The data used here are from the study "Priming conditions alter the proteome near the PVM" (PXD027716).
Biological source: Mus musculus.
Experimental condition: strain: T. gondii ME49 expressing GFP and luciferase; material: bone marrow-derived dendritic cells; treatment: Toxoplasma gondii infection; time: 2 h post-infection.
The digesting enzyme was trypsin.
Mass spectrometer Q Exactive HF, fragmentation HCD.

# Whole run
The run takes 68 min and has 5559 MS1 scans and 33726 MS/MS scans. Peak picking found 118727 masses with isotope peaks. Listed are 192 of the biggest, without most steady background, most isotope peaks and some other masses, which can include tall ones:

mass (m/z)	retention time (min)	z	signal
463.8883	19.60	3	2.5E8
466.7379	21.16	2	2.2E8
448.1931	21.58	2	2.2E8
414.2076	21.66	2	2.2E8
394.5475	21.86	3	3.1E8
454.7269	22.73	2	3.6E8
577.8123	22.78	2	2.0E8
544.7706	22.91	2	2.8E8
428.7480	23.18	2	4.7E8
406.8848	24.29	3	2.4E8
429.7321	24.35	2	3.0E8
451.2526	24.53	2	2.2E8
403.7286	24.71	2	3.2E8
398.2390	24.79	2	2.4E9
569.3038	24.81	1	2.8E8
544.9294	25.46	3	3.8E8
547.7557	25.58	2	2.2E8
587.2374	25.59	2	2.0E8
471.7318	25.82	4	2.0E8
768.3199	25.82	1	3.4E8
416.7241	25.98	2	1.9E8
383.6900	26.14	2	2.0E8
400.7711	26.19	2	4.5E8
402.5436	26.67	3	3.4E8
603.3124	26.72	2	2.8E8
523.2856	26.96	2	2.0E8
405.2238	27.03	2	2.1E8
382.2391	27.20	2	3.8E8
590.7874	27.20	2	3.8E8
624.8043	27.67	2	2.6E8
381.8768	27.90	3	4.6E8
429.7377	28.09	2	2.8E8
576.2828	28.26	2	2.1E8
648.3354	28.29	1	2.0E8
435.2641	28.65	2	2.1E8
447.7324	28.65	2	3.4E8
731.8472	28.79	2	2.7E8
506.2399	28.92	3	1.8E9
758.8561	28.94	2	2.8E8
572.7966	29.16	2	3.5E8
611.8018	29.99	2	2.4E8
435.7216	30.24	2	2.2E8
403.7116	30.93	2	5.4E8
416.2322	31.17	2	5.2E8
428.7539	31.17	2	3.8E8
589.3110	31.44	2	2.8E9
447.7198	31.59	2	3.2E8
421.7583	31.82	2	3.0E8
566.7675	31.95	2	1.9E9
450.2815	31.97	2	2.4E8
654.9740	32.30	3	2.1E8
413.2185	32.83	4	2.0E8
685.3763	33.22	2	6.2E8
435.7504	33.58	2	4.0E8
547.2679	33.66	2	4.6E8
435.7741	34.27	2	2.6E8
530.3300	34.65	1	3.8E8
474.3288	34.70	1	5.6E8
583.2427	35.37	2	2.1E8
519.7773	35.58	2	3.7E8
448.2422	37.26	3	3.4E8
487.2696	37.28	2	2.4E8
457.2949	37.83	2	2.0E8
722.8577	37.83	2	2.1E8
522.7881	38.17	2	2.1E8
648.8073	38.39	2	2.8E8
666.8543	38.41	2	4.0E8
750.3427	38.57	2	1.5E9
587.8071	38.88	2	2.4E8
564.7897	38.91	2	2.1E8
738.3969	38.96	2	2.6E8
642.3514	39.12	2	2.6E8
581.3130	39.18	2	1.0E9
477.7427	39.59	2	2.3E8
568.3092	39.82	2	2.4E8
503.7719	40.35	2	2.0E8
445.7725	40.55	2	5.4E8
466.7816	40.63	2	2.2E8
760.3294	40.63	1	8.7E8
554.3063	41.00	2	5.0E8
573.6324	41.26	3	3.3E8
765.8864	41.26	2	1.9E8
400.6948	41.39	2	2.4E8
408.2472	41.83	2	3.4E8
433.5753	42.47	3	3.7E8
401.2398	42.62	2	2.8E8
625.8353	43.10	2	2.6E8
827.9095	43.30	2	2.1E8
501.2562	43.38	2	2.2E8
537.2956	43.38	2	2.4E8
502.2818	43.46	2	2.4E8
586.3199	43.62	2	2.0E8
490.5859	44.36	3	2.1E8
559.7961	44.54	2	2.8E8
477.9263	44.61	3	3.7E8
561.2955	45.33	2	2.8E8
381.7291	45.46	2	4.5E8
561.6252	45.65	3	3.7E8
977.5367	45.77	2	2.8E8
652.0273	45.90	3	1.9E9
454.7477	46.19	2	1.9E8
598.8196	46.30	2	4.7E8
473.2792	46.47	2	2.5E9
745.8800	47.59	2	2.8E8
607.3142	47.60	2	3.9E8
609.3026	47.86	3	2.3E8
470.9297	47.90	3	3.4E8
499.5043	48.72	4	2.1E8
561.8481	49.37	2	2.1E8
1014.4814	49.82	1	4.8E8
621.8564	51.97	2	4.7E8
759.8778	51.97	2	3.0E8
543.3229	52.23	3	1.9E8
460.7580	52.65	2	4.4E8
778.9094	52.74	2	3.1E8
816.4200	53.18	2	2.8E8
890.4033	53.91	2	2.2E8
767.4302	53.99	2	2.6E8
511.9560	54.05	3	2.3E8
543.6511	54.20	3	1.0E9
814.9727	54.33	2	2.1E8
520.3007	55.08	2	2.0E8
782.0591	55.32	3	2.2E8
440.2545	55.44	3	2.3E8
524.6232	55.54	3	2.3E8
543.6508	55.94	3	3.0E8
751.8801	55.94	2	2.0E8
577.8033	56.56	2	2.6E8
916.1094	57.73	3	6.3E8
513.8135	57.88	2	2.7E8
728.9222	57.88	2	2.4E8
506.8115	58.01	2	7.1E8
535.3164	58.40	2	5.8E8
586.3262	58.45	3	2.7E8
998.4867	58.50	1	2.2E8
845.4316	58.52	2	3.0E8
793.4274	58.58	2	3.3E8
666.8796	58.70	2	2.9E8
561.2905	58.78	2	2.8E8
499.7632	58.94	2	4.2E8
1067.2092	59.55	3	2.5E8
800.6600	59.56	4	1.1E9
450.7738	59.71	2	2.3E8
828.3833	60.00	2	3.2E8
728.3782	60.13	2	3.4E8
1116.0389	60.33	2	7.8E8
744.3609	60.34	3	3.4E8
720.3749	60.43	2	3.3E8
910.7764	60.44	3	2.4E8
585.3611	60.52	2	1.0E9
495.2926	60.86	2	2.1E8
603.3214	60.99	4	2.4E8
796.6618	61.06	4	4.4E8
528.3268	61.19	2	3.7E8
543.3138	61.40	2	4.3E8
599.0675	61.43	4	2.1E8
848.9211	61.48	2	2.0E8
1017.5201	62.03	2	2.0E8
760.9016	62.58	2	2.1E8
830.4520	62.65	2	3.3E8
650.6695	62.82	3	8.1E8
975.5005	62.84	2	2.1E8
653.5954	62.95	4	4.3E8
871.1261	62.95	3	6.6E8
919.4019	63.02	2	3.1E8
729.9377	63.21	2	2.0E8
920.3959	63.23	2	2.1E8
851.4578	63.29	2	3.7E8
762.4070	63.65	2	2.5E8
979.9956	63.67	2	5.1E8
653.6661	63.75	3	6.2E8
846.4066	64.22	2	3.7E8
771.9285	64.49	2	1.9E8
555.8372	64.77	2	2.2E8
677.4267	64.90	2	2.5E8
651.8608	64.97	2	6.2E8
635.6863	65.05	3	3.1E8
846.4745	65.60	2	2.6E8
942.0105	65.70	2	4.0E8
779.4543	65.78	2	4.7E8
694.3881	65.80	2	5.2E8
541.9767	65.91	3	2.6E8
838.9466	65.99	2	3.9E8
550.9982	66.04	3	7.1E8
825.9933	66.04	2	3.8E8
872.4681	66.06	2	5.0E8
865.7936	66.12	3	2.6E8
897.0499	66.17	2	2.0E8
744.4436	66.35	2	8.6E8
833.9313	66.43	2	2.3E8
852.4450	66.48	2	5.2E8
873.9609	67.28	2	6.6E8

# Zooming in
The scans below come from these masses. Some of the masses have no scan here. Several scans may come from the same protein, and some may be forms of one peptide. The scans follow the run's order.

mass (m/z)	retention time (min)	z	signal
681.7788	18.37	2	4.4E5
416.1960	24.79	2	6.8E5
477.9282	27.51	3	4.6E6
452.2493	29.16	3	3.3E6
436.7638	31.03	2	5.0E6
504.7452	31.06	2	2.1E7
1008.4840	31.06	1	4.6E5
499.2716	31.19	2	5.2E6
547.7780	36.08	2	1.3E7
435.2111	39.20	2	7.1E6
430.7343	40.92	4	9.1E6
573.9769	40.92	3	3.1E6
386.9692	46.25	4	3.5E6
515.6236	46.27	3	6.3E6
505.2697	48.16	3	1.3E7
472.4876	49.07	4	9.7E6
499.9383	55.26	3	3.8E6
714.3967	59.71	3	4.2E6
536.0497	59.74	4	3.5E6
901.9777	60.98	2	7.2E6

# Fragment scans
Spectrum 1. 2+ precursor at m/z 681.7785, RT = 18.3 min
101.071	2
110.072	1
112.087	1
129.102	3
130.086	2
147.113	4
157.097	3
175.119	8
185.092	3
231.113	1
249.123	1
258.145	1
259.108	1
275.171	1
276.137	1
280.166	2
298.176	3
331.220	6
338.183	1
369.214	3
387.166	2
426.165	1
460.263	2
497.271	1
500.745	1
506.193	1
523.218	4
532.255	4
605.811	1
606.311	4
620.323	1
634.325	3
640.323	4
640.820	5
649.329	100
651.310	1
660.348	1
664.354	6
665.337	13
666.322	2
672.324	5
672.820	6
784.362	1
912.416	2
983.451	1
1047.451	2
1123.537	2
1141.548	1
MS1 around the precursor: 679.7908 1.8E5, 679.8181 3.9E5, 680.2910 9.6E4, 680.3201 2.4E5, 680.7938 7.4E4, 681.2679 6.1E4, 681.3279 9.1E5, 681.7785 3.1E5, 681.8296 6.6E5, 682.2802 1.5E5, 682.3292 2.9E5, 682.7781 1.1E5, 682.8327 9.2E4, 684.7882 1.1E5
Marked peaks:
mz,ion
147.11,y1
275.17,y2
426.17,y3
523.22,y4
651.31,y5
129.10,y1-H2O
130.09,y1-NH3
258.15,y2-NH3
506.19,y4-NH3
259.11,b2-H2O
387.17,b3-H2O
249.12,a2
101.07,imm Q
Shortlist:
  EFQC[Carbamidomethyl]M[Oxidation]KPC[Trioxidation]QK, probability 40%
Source protein: NFX1-type zinc finger-containing protein 1 (Znfx1, Q8R151), if the peptide is right

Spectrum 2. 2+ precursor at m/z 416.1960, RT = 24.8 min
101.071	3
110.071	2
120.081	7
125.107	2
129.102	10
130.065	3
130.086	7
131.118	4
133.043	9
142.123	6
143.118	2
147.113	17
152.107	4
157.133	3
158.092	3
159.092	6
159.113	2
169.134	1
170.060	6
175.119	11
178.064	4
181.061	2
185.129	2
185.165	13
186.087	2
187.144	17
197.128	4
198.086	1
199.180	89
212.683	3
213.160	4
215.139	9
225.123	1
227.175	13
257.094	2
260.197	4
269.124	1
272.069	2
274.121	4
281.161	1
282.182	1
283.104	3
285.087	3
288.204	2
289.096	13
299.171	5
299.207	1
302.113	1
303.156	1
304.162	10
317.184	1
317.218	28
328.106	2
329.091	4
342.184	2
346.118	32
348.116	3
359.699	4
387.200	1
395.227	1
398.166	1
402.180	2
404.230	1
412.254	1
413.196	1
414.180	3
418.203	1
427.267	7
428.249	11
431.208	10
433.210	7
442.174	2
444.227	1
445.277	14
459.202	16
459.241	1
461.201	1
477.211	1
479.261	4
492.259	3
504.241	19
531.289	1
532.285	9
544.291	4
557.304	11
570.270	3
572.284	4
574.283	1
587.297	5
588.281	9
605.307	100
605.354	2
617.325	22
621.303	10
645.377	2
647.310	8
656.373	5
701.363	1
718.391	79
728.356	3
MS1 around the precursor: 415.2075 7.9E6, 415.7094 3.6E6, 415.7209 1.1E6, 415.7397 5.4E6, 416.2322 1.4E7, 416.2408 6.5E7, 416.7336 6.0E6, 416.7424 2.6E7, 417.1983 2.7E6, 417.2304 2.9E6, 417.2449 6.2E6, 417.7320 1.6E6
Marked peaks:
mz,ion
175.12,y1
304.16,y2
433.21,y3
504.24,y4
158.09,y1-NH3
Shortlist:
  TEPAEER, probability 90%
Source protein: Zinc finger FYVE domain-containing protein (Zfyve9, A2A8R0)

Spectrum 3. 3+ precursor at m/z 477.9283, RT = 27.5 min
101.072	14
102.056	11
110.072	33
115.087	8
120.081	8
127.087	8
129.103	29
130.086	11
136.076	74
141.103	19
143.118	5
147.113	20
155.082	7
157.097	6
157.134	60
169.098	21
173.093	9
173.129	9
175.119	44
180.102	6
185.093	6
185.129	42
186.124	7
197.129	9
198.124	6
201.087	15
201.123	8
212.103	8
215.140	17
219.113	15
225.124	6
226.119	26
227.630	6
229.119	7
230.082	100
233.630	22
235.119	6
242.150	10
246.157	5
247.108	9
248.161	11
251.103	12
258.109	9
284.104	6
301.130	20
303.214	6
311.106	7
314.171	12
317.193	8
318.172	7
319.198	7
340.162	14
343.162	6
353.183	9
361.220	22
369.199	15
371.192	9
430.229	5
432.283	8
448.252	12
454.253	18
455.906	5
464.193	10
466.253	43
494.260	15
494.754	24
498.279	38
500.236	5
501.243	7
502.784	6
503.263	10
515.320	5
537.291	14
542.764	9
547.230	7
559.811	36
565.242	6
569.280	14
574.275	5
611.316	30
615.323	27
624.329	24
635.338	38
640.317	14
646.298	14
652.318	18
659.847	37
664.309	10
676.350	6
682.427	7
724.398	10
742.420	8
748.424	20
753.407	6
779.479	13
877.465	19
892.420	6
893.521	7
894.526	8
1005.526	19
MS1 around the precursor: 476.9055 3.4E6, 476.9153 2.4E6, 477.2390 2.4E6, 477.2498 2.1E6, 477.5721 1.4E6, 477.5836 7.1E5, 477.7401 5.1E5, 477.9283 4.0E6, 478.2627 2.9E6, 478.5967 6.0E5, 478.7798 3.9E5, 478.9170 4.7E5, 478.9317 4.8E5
Marked peaks:
mz,ion
175.12,y1
361.22,y3
498.28,y4
635.34,y5
318.17,y5^2
748.42,y6
877.47,y7
1005.53,y8
503.26,y8^2
559.81,y9^2
624.33,y10^2
659.85,y11^2
185.13,b2
314.17,b3
430.23,y7-H2O^2
494.26,y8-H2O^2
494.75,y8-NH3^2
615.32,y10-H2O^2
157.13,a2
353.18,EIQ-H2O internal
371.19,EIQ internal
500.24,EIQE internal
101.07,imm Q
102.06,imm E
110.07,imm H
Shortlist:
  LAEIQELHHSVR, probability 99%
Source protein: Coiled-coil domain-containing protein 22 (Ccdc22, Q9JIG7)
Further peaks fit a co-eluting peptide: YM[Oxidation]PQNPHIIATK, 3+, precursor 476.92. Ions: y1 147.11, y2 248.16, b2 311.11, y3 319.20, y4 432.28, y6 682.43, y7 779.48, y8 893.52

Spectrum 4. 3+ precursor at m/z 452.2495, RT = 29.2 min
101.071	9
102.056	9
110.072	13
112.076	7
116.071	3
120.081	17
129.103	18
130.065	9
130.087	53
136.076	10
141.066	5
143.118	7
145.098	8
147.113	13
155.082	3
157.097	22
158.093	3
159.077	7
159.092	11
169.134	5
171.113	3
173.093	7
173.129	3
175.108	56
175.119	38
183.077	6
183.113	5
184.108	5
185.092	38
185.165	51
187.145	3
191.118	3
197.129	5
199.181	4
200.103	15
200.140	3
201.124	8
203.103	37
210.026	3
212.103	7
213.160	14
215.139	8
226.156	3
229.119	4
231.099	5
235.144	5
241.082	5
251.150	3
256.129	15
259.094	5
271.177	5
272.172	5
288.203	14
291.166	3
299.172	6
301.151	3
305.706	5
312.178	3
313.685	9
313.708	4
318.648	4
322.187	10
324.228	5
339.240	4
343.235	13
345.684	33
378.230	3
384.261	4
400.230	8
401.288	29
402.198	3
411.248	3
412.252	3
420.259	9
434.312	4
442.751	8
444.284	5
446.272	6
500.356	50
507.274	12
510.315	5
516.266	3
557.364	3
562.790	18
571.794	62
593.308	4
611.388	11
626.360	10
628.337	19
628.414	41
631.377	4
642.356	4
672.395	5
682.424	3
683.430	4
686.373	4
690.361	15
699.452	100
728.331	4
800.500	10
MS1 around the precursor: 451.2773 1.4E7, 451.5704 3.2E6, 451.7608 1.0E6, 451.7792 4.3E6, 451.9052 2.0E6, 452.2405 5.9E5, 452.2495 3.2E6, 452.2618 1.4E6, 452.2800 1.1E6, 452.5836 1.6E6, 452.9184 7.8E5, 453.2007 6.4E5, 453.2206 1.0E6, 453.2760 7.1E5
Marked peaks:
mz,ion
175.12,y1
272.17,y2
313.71,y5^2
378.23,y6^2
442.75,y7^2
507.27,y8^2
571.79,y9^2
628.34,y10^2
213.16,b2
158.09,y1-NH3
411.25,y3-NH3
510.32,y4-NH3
562.79,y9-H2O^2
185.17,a2
102.06,imm E
Shortlist:
  VIEEEEVVRPR, probability 99%
Source protein: NFX1-type zinc finger-containing protein 1 (Znfx1, Q8R151)
Further peaks fit a co-eluting peptide: TTAQVLIR, 2+, precursor 451.28. Ions: b2 203.10, y2 288.20, y3 401.29, b4 402.20, y4 500.36, y5 628.41, y6 699.45, y7 800.50

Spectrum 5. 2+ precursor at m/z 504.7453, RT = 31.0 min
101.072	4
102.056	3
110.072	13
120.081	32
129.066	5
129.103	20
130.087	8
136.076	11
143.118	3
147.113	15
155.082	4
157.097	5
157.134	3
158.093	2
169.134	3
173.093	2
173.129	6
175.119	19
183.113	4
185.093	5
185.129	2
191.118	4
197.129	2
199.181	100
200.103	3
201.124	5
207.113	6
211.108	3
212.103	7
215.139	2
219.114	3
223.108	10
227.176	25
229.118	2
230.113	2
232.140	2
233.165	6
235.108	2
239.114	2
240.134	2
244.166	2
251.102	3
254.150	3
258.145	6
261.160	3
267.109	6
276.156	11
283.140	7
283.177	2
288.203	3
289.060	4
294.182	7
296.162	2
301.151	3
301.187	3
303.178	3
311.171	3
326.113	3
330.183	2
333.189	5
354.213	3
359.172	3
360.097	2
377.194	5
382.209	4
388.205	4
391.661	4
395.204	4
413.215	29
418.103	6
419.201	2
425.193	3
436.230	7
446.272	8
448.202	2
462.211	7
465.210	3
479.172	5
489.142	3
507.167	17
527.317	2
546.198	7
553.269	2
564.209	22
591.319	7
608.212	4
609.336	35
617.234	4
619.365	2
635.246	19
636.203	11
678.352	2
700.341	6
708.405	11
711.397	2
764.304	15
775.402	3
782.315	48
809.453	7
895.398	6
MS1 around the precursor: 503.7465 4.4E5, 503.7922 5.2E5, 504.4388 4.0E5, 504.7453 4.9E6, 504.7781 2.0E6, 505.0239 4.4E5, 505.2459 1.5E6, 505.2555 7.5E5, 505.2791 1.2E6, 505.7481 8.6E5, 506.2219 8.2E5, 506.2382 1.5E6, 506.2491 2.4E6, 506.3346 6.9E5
Marked peaks:
mz,ion
147.11,y1
276.16,y2
413.22,y3
564.21,y4
635.25,y5
782.32,y6
391.66,y6^2
895.40,y7
448.20,y7^2
227.18,b2
129.10,y1-H2O
130.09,y1-NH3
258.15,y2-H2O
395.20,y3-H2O
546.20,y4-H2O
617.23,y5-H2O
764.30,y6-H2O
199.18,a2
191.12,FA-CO internal
219.11,FA internal
233.17,IF-CO internal
239.11,HE-CO internal
261.16,IF internal
267.11,HE internal
289.06,C[Trioxidation]H internal
360.10,AC[Trioxidation]H internal
418.10,C[Trioxidation]HE internal
489.14,AC[Trioxidation]HE internal
507.17,FAC[Trioxidation]H internal
102.06,imm E
110.07,imm H
120.08,imm F
Shortlist:
  LIFAC[Trioxidation]HEK, probability 90%
Source protein: Protein S100-A9 (S100a9, P31725)

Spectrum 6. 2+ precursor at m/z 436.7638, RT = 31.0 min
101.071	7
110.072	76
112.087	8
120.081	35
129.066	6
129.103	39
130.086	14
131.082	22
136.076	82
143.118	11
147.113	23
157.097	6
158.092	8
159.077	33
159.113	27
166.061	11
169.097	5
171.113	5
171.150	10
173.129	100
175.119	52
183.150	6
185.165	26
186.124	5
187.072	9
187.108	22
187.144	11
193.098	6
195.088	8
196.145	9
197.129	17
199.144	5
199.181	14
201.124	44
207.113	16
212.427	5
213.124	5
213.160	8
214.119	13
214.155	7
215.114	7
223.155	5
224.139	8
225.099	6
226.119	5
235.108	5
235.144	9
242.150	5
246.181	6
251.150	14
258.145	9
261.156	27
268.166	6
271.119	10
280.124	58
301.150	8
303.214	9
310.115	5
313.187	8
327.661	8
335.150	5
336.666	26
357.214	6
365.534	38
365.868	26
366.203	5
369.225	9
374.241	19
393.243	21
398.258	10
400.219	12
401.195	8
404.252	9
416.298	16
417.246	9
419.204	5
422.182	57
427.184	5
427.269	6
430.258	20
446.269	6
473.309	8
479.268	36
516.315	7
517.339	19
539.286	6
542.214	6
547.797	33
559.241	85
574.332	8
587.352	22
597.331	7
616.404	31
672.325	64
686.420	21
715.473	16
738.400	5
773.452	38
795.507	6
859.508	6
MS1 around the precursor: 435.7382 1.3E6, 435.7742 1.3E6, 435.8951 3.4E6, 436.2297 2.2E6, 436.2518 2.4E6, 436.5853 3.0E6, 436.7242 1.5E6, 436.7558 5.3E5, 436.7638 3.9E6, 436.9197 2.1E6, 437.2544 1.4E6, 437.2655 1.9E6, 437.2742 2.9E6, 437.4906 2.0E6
Marked peaks:
mz,ion
147.11,y1
261.16,y2
374.24,y3
473.31,y4
587.35,y5
686.42,y6
773.45,y7
187.11,b2
400.22,b4
129.10,y1-H2O
130.09,y1-NH3
357.21,y3-NH3
169.10,b2-H2O
268.17,b3-H2O
159.11,a2
Shortlist:
  VSVNVLNK, probability 90%
Source protein: SID1 transmembrane family member 2 (Sidt2, Q8CIF6)

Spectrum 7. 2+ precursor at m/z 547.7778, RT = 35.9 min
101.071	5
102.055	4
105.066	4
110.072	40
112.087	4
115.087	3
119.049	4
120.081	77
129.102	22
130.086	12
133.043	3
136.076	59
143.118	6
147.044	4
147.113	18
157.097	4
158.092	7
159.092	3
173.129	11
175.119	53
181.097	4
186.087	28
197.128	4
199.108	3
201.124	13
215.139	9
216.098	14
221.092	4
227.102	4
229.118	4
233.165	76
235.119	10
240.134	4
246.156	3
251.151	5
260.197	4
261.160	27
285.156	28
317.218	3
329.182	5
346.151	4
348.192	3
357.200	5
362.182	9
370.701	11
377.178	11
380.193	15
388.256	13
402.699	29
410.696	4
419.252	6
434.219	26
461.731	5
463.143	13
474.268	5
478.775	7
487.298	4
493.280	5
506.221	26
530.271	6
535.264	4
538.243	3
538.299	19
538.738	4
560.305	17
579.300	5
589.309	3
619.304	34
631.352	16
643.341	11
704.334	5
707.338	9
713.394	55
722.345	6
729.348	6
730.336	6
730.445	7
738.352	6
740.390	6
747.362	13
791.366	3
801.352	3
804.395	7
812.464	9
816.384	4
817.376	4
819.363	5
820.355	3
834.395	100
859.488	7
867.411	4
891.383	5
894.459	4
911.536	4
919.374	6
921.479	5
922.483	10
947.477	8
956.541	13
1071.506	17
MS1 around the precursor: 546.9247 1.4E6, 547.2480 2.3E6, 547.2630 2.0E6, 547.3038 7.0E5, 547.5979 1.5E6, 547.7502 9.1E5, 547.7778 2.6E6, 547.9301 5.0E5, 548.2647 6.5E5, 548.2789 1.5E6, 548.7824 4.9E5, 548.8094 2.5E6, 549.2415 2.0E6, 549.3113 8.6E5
Marked peaks:
mz,ion
175.12,y1
377.18,y3
506.22,y4
619.30,y5
747.36,y6
834.40,y7
947.48,y8
261.16,b2
348.19,b3
158.09,y1-NH3
729.35,y6-H2O
730.34,y6-NH3
816.38,y7-H2O
817.38,y7-NH3
233.17,a2
329.18,LSQ internal
101.07,imm Q
102.06,imm E
112.09,imm R-NH3
120.08,imm F
Shortlist:
  FLSQIESDR, probability 99%
Source protein: Hexokinase-1 (Hk1, P17710) (or a close relative)
Further peaks fit a co-eluting peptide: ELHLNDNPM[Oxidation]GDAGLK, 3+, precursor 547.26. Ions: y1 147.11, y2 260.20, y3 317.22, b3 380.19, y4 388.26, b4 493.28, y6 560.31, y7 707.34, b6 722.35, y8 804.40

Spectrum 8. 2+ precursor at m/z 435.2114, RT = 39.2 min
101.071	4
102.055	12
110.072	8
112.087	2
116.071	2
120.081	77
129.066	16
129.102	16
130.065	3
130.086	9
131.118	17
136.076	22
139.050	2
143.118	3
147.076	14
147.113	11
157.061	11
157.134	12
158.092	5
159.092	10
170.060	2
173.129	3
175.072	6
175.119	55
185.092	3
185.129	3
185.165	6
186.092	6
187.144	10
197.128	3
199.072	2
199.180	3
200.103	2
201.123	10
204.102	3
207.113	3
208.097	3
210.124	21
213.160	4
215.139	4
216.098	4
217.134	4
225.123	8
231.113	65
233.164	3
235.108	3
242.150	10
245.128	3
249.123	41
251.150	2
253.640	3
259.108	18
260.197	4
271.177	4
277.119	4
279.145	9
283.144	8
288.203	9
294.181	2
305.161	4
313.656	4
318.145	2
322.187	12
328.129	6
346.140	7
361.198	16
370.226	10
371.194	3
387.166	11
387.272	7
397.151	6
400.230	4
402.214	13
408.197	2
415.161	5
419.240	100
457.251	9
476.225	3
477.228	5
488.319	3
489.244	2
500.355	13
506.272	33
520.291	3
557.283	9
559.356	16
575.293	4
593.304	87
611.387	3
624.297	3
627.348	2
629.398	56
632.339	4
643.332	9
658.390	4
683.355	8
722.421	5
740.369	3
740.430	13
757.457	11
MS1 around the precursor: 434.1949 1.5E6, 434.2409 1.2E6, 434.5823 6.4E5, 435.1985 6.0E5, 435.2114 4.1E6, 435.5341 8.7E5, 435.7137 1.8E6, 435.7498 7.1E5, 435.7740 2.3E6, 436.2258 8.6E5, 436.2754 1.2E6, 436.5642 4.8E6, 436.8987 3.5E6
Marked peaks:
mz,ion
175.12,y1
322.19,y2
419.24,y3
506.27,y4
253.64,y4^2
593.30,y5
740.37,y6
277.12,b2
158.09,y1-NH3
305.16,y2-NH3
402.21,y3-NH3
489.24,y4-NH3
245.13,y4-NH3^2
575.29,y5-H2O
259.11,b2-H2O
346.14,b3-H2O
102.06,a1
249.12,a2
147.08,SS-CO internal
157.06,SS-H2O internal
175.07,SS internal
185.09,SP internal
207.11,FS-CO internal
235.11,FS internal
112.09,imm R-NH3
120.08,imm F
Shortlist:
  EFSSPFR, probability 99%
Source protein: Antiviral innate immune response effector IFIT1 (Ifit1, Q64282)

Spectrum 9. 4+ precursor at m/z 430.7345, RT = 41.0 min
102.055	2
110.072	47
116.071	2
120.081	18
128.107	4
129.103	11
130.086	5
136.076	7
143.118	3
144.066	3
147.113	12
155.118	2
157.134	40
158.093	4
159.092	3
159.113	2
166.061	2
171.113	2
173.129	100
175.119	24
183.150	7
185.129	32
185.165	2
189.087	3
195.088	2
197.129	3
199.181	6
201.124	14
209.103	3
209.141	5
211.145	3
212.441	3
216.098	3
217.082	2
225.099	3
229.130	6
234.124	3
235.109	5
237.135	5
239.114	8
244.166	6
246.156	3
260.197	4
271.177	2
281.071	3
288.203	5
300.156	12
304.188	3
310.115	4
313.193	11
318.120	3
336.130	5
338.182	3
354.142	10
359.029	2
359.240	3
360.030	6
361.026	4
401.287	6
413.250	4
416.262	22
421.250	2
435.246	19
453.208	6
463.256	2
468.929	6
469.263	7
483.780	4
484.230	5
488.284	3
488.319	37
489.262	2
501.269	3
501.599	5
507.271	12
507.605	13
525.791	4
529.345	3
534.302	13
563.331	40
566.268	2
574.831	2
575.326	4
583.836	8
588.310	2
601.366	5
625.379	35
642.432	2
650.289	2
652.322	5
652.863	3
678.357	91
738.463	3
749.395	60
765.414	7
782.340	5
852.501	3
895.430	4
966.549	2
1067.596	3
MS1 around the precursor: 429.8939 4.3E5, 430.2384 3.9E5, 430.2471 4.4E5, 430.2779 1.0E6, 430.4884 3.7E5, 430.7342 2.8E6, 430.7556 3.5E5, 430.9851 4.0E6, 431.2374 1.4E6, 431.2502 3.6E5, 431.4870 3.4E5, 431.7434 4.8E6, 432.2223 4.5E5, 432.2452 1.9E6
Marked peaks:
mz,ion
175.12,y1
288.20,y2
401.29,y3
488.32,y4
625.38,y5
313.19,y5^2
738.46,y6
852.50,y7
966.55,y8
483.78,y8^2
1067.60,y9
534.30,y9^2
583.84,y10^2
435.25,y11^3
468.93,y12^3
507.27,y13^3
201.12,b2
158.09,y1-NH3
271.18,y2-NH3
304.19,y5-H2O^2
525.79,y9-NH3^2
574.83,y10-H2O^2
575.33,y10-NH3^2
173.13,a2
336.13,DTH-H2O internal
338.18,THV internal
354.14,DTH internal
453.21,DTHV internal
110.07,imm H
469.26,y12^3 isotope
507.61,y13^3 isotope
Shortlist:
  SLDTHVTNNLHSIIR, probability 99%
Source protein: Tubulin--tyrosine ligase-like protein 12 (Ttll12, Q3UDE2)

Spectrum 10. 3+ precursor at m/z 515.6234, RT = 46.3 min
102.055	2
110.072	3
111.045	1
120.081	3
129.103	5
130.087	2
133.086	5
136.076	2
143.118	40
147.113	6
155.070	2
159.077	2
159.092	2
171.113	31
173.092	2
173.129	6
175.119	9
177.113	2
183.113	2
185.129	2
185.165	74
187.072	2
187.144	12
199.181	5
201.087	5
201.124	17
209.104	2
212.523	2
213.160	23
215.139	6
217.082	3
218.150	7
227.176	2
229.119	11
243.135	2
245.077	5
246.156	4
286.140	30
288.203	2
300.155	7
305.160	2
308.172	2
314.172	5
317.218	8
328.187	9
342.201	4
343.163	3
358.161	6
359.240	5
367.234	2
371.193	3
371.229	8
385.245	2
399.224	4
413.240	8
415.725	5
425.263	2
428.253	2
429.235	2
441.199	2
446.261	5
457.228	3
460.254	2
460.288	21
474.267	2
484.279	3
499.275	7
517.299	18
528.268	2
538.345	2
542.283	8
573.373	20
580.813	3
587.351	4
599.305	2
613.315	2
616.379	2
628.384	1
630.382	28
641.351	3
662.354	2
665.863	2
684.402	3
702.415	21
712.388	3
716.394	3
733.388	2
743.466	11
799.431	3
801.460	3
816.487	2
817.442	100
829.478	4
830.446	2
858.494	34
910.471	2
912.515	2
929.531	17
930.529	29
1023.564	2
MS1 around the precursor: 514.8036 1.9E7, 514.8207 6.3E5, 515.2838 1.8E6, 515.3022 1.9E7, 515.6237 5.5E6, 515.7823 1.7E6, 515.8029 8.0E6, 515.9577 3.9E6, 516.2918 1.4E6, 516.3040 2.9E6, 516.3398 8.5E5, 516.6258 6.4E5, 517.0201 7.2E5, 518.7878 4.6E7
Marked peaks:
mz,ion
175.12,y1
288.20,y2
425.26,y3
538.35,y4
910.47,y7
1023.56,y8
580.81,y9^2
665.86,y11^2
215.14,b2
385.25,b4
367.23,b4-H2O
187.14,a2
102.06,imm E
110.07,imm H
Shortlist:
  TLVAHIEQDIHLR, probability 90%
Source protein: Antiviral innate immune response effector IFIT1 (Ifit1, Q64282)

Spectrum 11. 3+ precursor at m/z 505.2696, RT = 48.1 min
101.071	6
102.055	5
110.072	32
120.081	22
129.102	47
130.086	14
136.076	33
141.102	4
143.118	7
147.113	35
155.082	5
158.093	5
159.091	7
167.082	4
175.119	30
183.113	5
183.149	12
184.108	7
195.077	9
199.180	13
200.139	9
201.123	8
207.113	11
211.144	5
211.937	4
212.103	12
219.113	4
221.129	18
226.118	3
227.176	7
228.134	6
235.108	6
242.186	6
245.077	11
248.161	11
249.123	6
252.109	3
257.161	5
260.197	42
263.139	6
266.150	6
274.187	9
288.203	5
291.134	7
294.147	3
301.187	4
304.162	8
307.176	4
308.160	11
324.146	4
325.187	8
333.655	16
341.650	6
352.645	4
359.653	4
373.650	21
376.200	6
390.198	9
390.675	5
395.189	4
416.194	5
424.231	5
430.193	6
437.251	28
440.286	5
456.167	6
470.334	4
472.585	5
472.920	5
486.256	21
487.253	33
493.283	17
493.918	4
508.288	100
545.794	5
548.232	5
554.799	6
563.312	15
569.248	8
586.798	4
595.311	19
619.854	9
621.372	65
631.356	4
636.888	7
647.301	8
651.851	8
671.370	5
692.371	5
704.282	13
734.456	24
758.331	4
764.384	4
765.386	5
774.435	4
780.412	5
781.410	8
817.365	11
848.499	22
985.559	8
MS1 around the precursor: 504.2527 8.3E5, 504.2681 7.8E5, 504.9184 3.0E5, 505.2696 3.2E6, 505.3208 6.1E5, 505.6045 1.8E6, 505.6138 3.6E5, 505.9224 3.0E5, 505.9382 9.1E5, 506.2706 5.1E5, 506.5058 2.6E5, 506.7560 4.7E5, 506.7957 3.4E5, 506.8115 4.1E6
Marked peaks:
mz,ion
175.12,y1
274.19,y2
437.25,y3
508.29,y4
621.37,y5
734.46,y6
848.50,y7
985.56,y8
493.28,y8^2
595.31,y10^2
651.85,y11^2
212.10,b2
325.19,b3
333.66,b6^2
390.68,b7^2
158.09,y1-NH3
257.16,y2-NH3
563.31,y10-CH4SO^2
586.80,y10-NH3^2
619.85,y11-CH4SO^2
195.08,b2-NH3
307.18,b3-H2O
308.16,b3-NH3
184.11,a2
183.15,PL-CO internal
199.18,LL-CO internal
200.14,NL-CO internal
207.11,AY-CO internal
211.14,PL internal
227.18,LL internal
228.13,NL internal
235.11,AY internal
252.11,HN internal
263.14,YV internal
456.17,GM[Oxidation]HN internal
110.07,imm H
136.08,imm Y
Shortlist:
  NPLGM[Oxidation]HNLLAYVR, probability 99%
Source protein: Antiviral innate immune response effector IFIT1 (Ifit1, Q64282)

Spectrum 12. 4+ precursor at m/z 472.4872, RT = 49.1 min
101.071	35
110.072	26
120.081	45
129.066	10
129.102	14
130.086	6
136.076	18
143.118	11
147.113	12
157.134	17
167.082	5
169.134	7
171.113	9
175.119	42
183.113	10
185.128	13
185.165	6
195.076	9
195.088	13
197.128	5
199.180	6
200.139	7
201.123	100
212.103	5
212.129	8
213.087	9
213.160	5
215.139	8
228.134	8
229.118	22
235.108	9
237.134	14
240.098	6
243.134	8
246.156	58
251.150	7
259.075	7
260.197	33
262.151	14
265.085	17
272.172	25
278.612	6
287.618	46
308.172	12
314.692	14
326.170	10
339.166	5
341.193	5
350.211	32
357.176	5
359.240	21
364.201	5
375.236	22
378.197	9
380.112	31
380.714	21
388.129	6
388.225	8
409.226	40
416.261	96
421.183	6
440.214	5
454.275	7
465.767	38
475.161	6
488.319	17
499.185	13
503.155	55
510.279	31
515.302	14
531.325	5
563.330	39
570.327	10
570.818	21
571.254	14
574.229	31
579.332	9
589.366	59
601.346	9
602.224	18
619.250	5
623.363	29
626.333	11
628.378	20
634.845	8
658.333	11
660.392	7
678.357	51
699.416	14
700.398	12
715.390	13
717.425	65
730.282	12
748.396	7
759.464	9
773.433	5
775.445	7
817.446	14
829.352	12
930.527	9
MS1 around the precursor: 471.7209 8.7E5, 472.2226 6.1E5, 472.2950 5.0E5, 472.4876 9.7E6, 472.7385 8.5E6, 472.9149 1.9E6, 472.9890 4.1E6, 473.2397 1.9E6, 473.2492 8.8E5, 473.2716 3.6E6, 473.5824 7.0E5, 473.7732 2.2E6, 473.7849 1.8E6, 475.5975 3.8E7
Marked peaks:
mz,ion
175.12,y1
272.17,y2
409.23,y3
510.28,y4
623.36,y5
380.71,y6^2
817.45,y7
930.53,y8
465.77,y8^2
515.30,y9^2
579.33,y10^2
237.13,b2
388.13,b3
503.16,b4
602.22,b5
730.28,b6
570.33,y10-H2O^2
570.82,y10-NH3^2
634.85,y11-NH3^2
475.16,a4
574.23,a5
308.17,LGH internal
101.07,imm Q
110.07,imm H
Shortlist:
  VHC[Trioxidation]DVQQVLGHLTHPR, probability 90%
Source protein: Tubulin--tyrosine ligase-like protein 12 (Ttll12, Q3UDE2)

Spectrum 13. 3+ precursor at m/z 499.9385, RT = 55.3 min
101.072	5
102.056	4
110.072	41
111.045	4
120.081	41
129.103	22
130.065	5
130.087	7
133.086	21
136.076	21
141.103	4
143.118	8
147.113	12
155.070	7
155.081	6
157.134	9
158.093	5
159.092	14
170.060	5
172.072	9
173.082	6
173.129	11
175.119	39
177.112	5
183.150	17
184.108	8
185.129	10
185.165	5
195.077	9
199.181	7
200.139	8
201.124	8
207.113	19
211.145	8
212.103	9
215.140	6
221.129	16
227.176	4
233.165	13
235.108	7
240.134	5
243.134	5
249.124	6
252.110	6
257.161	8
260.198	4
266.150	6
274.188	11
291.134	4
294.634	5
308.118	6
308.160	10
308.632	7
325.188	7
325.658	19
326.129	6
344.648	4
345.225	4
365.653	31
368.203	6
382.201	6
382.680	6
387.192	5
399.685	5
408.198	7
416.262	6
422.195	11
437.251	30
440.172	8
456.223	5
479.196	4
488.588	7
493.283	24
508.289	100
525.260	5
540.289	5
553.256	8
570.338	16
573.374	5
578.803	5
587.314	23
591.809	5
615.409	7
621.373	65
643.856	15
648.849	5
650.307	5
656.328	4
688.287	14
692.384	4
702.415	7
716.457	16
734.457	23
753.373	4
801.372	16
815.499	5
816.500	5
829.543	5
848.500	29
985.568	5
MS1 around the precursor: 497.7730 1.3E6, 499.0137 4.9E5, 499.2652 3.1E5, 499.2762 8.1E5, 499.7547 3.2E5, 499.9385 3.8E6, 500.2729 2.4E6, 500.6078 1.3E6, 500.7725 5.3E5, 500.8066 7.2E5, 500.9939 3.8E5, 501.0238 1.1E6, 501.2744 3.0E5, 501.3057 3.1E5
Relative to scan 11, the neutral mass is about 15.99 Da lighter. The peaks in common include scan 11's y2, y3, y4, y5, y6, y7, y8 and y8^2. Shifted by that mass, divided by the ion's charge: that scan's b6^2 to 325.66, b7^2 to 382.68, y10^2 to 587.31, y11^2 to 643.86.
Marked peaks:
mz,ion
175.12,y1
274.19,y2
437.25,y3
508.29,y4
621.37,y5
734.46,y6
848.50,y7
985.57,y8
493.28,y8^2
587.31,y10^2
643.86,y11^2
692.38,y12^2
212.10,b2
325.19,b3
650.31,b6
325.66,b6^2
382.68,b7^2
158.09,y1-NH3
257.16,y2-NH3
578.80,y10-NH3^2
195.08,b2-NH3
308.16,b3-NH3
184.11,a2
157.13,LA-CO internal
183.15,PL-CO internal
185.13,LA internal
199.18,LL-CO internal
207.11,AY-CO internal
211.15,PL internal
227.18,LL internal
235.11,AY internal
252.11,HN internal
326.13,GMH internal
440.17,GMHN internal
110.07,imm H
136.08,imm Y
Shortlist:
  NPLGMHNLLAYVR, probability 99%
Source protein: Antiviral innate immune response effector IFIT1 (Ifit1, Q64282)

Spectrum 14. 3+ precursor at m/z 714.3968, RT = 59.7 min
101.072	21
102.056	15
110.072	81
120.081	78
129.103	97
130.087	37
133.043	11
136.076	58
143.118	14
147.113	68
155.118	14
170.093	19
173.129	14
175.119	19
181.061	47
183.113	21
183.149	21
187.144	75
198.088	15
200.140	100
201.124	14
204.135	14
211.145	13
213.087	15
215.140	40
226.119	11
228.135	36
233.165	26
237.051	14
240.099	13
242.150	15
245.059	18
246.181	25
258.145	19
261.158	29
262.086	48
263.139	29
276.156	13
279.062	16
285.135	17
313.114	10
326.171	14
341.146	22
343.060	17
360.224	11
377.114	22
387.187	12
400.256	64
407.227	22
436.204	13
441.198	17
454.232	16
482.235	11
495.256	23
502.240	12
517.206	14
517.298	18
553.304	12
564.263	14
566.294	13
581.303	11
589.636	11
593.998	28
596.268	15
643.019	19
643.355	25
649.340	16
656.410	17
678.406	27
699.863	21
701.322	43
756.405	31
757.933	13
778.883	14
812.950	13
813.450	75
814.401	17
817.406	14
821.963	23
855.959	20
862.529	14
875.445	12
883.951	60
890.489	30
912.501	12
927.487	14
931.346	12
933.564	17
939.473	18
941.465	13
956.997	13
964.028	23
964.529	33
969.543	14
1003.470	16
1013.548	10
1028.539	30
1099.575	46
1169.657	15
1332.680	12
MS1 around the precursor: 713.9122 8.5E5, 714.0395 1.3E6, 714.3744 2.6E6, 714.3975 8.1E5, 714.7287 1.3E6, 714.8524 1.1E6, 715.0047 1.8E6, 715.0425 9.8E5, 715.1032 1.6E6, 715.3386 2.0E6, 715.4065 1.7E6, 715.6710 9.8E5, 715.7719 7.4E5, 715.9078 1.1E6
Marked peaks:
mz,ion
147.11,y1
276.16,y2
517.30,y4
757.93,y12^2
821.96,y13^2
890.49,y14^2
594.00,y14^3
964.03,y15^2
643.02,y15^3
215.14,b2
699.86,b11^2
756.41,b12^2
812.95,b13^2
129.10,y1-H2O
130.09,y1-NH3
258.15,y2-H2O
387.19,y3-NH3
813.45,y13-NH3^2
187.14,a2
101.07,imm Q
102.06,imm E
110.07,imm H
120.08,imm F
643.36,y15^3 isotope
964.53,y15^2 isotope
Shortlist:
  TLFHQLRPEEFLILQEK, probability 99%
Source protein: NFX1-type zinc finger-containing protein 1 (Znfx1, Q8R151)

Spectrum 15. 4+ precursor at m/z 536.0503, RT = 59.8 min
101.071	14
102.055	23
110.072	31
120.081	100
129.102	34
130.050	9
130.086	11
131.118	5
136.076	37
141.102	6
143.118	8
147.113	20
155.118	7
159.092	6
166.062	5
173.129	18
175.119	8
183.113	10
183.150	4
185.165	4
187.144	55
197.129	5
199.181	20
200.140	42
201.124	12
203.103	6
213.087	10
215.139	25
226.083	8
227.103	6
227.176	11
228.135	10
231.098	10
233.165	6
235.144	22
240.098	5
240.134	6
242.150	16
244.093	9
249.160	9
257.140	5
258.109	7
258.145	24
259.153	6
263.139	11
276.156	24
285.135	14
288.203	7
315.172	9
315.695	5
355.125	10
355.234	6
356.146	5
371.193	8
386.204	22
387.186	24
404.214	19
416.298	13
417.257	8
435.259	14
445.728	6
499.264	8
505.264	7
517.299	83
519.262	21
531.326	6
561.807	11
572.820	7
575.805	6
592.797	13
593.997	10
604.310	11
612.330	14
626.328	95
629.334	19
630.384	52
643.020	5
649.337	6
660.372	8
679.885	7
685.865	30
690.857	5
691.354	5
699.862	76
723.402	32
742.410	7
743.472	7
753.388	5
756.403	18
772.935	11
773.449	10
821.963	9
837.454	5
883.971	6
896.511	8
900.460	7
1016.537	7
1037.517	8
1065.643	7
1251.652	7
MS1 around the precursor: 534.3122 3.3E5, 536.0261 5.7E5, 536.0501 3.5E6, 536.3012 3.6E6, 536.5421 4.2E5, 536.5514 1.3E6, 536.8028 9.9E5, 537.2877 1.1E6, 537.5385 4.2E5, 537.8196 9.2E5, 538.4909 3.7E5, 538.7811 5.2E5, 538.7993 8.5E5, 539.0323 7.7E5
Same neutral mass as scan 14, at another charge and at about the same time. Shared peaks include scan 14's b11^2, b12^2, y1, y2, y4, y13^2, y14^3 and y15^3.
Marked peaks:
mz,ion
147.11,y1
276.16,y2
404.21,y3
517.30,y4
259.15,y4^2
630.38,y5
315.70,y5^2
743.47,y6
821.96,y13^2
594.00,y14^3
643.02,y15^3
215.14,b2
499.26,b4
896.51,b7
561.81,b9^2
1251.65,b10
626.33,b10^2
699.86,b11^2
756.40,b12^2
129.10,y1-H2O
130.09,y1-NH3
258.15,y2-H2O
386.20,y3-H2O
387.19,y3-NH3
197.13,b2-H2O
690.86,b11-H2O^2
691.35,b11-NH3^2
187.14,a2
199.18,LI-CO internal
227.10,PE internal
227.18,LI internal
240.10,QE-H2O internal
242.15,QL internal
257.14,FH-CO internal
258.11,QE internal
285.14,FH internal
355.23,ILQ internal
356.15,PEE internal
371.19,LQE internal
101.07,imm Q
102.06,imm E
110.07,imm H
120.08,imm F
Shortlist:
  TLFHQLRPEEFLILQEK, probability 99%
Source protein: NFX1-type zinc finger-containing protein 1 (Znfx1, Q8R151)
Further peaks fit a co-eluting peptide: NIENEVSTLKDQLEDLRK, 4+, precursor 536.79. Ions: b2 228.14, y3 416.30, y4 531.33, y5 660.37, y6 773.45, y8 1016.54

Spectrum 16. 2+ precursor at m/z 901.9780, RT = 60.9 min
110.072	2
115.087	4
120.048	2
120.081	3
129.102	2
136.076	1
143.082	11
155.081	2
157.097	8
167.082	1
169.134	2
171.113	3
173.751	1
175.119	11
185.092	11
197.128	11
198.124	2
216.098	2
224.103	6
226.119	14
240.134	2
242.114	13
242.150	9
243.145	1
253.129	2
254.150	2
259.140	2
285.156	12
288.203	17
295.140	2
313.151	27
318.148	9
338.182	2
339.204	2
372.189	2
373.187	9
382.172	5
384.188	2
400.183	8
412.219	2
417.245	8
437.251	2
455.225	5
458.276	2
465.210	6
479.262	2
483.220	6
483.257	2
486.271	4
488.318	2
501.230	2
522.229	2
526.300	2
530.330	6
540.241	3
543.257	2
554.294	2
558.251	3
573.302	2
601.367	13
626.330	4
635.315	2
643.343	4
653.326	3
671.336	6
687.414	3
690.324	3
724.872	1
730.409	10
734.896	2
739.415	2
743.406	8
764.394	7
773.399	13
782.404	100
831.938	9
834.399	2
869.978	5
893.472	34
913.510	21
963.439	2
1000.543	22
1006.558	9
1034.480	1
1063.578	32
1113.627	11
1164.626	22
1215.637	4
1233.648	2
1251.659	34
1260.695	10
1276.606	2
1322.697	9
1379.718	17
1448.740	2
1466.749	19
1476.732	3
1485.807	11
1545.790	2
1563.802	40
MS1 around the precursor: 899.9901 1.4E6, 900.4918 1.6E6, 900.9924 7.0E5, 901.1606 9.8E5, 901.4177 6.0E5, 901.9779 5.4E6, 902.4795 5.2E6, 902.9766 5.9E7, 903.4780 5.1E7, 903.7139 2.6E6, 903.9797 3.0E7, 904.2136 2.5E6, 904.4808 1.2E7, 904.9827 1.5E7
Marked peaks:
mz,ion
175.12,y1
288.20,y2
488.32,y4
687.41,y6
913.51,y8
1000.54,y9
1113.63,y10
1260.70,y11
1485.81,y13
743.41,y13^2
171.11,b2
318.15,b3
543.26,b5
690.32,b6
734.90,y13-NH3^2
254.15,b3-CH4SO
479.26,b5-CH4SO
626.33,b6-CH4SO
739.42,b7-CH4SO
869.98,precursor-CH4SO^2
373.19,PQF internal
486.27,PQFL internal
573.30,PQFLS internal
120.08,imm F
Shortlist:
  LGM[Oxidation]PQFLSPEAQSLLR, probability 99%
Source protein: Ribosomal protein S6 kinase alpha-3 (Rps6ka3, P18654)
Further peaks fit a co-eluting peptide: AAVPSGASTGIYEALELR, 2+, precursor 902.98. Ions: b2 143.08, b3 242.15, b4 339.20, y3 417.25, b6 483.26, y4 530.33, b7 554.29, y5 601.37, y6 730.41, y7 893.47, y8 1006.56, y9 1063.58, y10 1164.63, y11 1251.66, y12 1322.70, y13 1379.72, y14 1466.75, y15 1563.80

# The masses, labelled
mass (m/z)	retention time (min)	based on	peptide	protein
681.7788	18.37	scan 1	EFQC[Carbamidomethyl]M[Oxidation]KPC[Trioxidation]QK (only a guess)	Znfx1, if the peptide is right
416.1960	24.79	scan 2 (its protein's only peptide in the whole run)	TEPAEER	Zfyve9 (rests on one peptide)
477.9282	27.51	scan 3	LAEIQELHHSVR	Ccdc22
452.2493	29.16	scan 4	VIEEEEVVRPR	Znfx1
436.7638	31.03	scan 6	VSVNVLNK	Sidt2
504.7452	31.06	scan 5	LIFAC[Trioxidation]HEK	S100a9
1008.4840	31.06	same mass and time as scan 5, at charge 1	LIFAC[Trioxidation]HEK	S100a9
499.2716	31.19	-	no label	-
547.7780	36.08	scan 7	FLSQIESDR	Hk1 (or a close relative)
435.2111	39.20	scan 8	EFSSPFR	Ifit1
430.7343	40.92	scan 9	SLDTHVTNNLHSIIR	Ttll12
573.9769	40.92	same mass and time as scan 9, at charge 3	SLDTHVTNNLHSIIR	Ttll12
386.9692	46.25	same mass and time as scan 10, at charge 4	TLVAHIEQDIHLR	Ifit1
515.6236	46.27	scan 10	TLVAHIEQDIHLR	Ifit1
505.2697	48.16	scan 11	NPLGM[Oxidation]HNLLAYVR	Ifit1
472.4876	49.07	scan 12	VHC[Trioxidation]DVQQVLGHLTHPR	Ttll12
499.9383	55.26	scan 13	NPLGMHNLLAYVR	Ifit1
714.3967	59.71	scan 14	TLFHQLRPEEFLILQEK	Znfx1
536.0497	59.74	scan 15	TLFHQLRPEEFLILQEK	Znfx1
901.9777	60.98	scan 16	LGM[Oxidation]PQFLSPEAQSLLR	Rps6ka3

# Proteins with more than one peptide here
- Scans 4, 14 and 15: 2 peptides of NFX1-type zinc finger-containing protein 1 (Znfx1, Q8R151). These scans cover residues 830-840 and 1664-1680 of its 1909 residues. Scan 1 may belong here too.
- Scans 8, 10, 11 and 13: 3 peptides of Antiviral innate immune response effector IFIT1 (Ifit1, Q64282). These scans cover residues 50-62, 124-130 and 360-372 of its 463 residues.
- Scans 9 and 12: 2 peptides of Tubulin--tyrosine ligase-like protein 12 (Ttll12, Q3UDE2). These scans cover residues 302-317 and 421-435 of its 639 residues.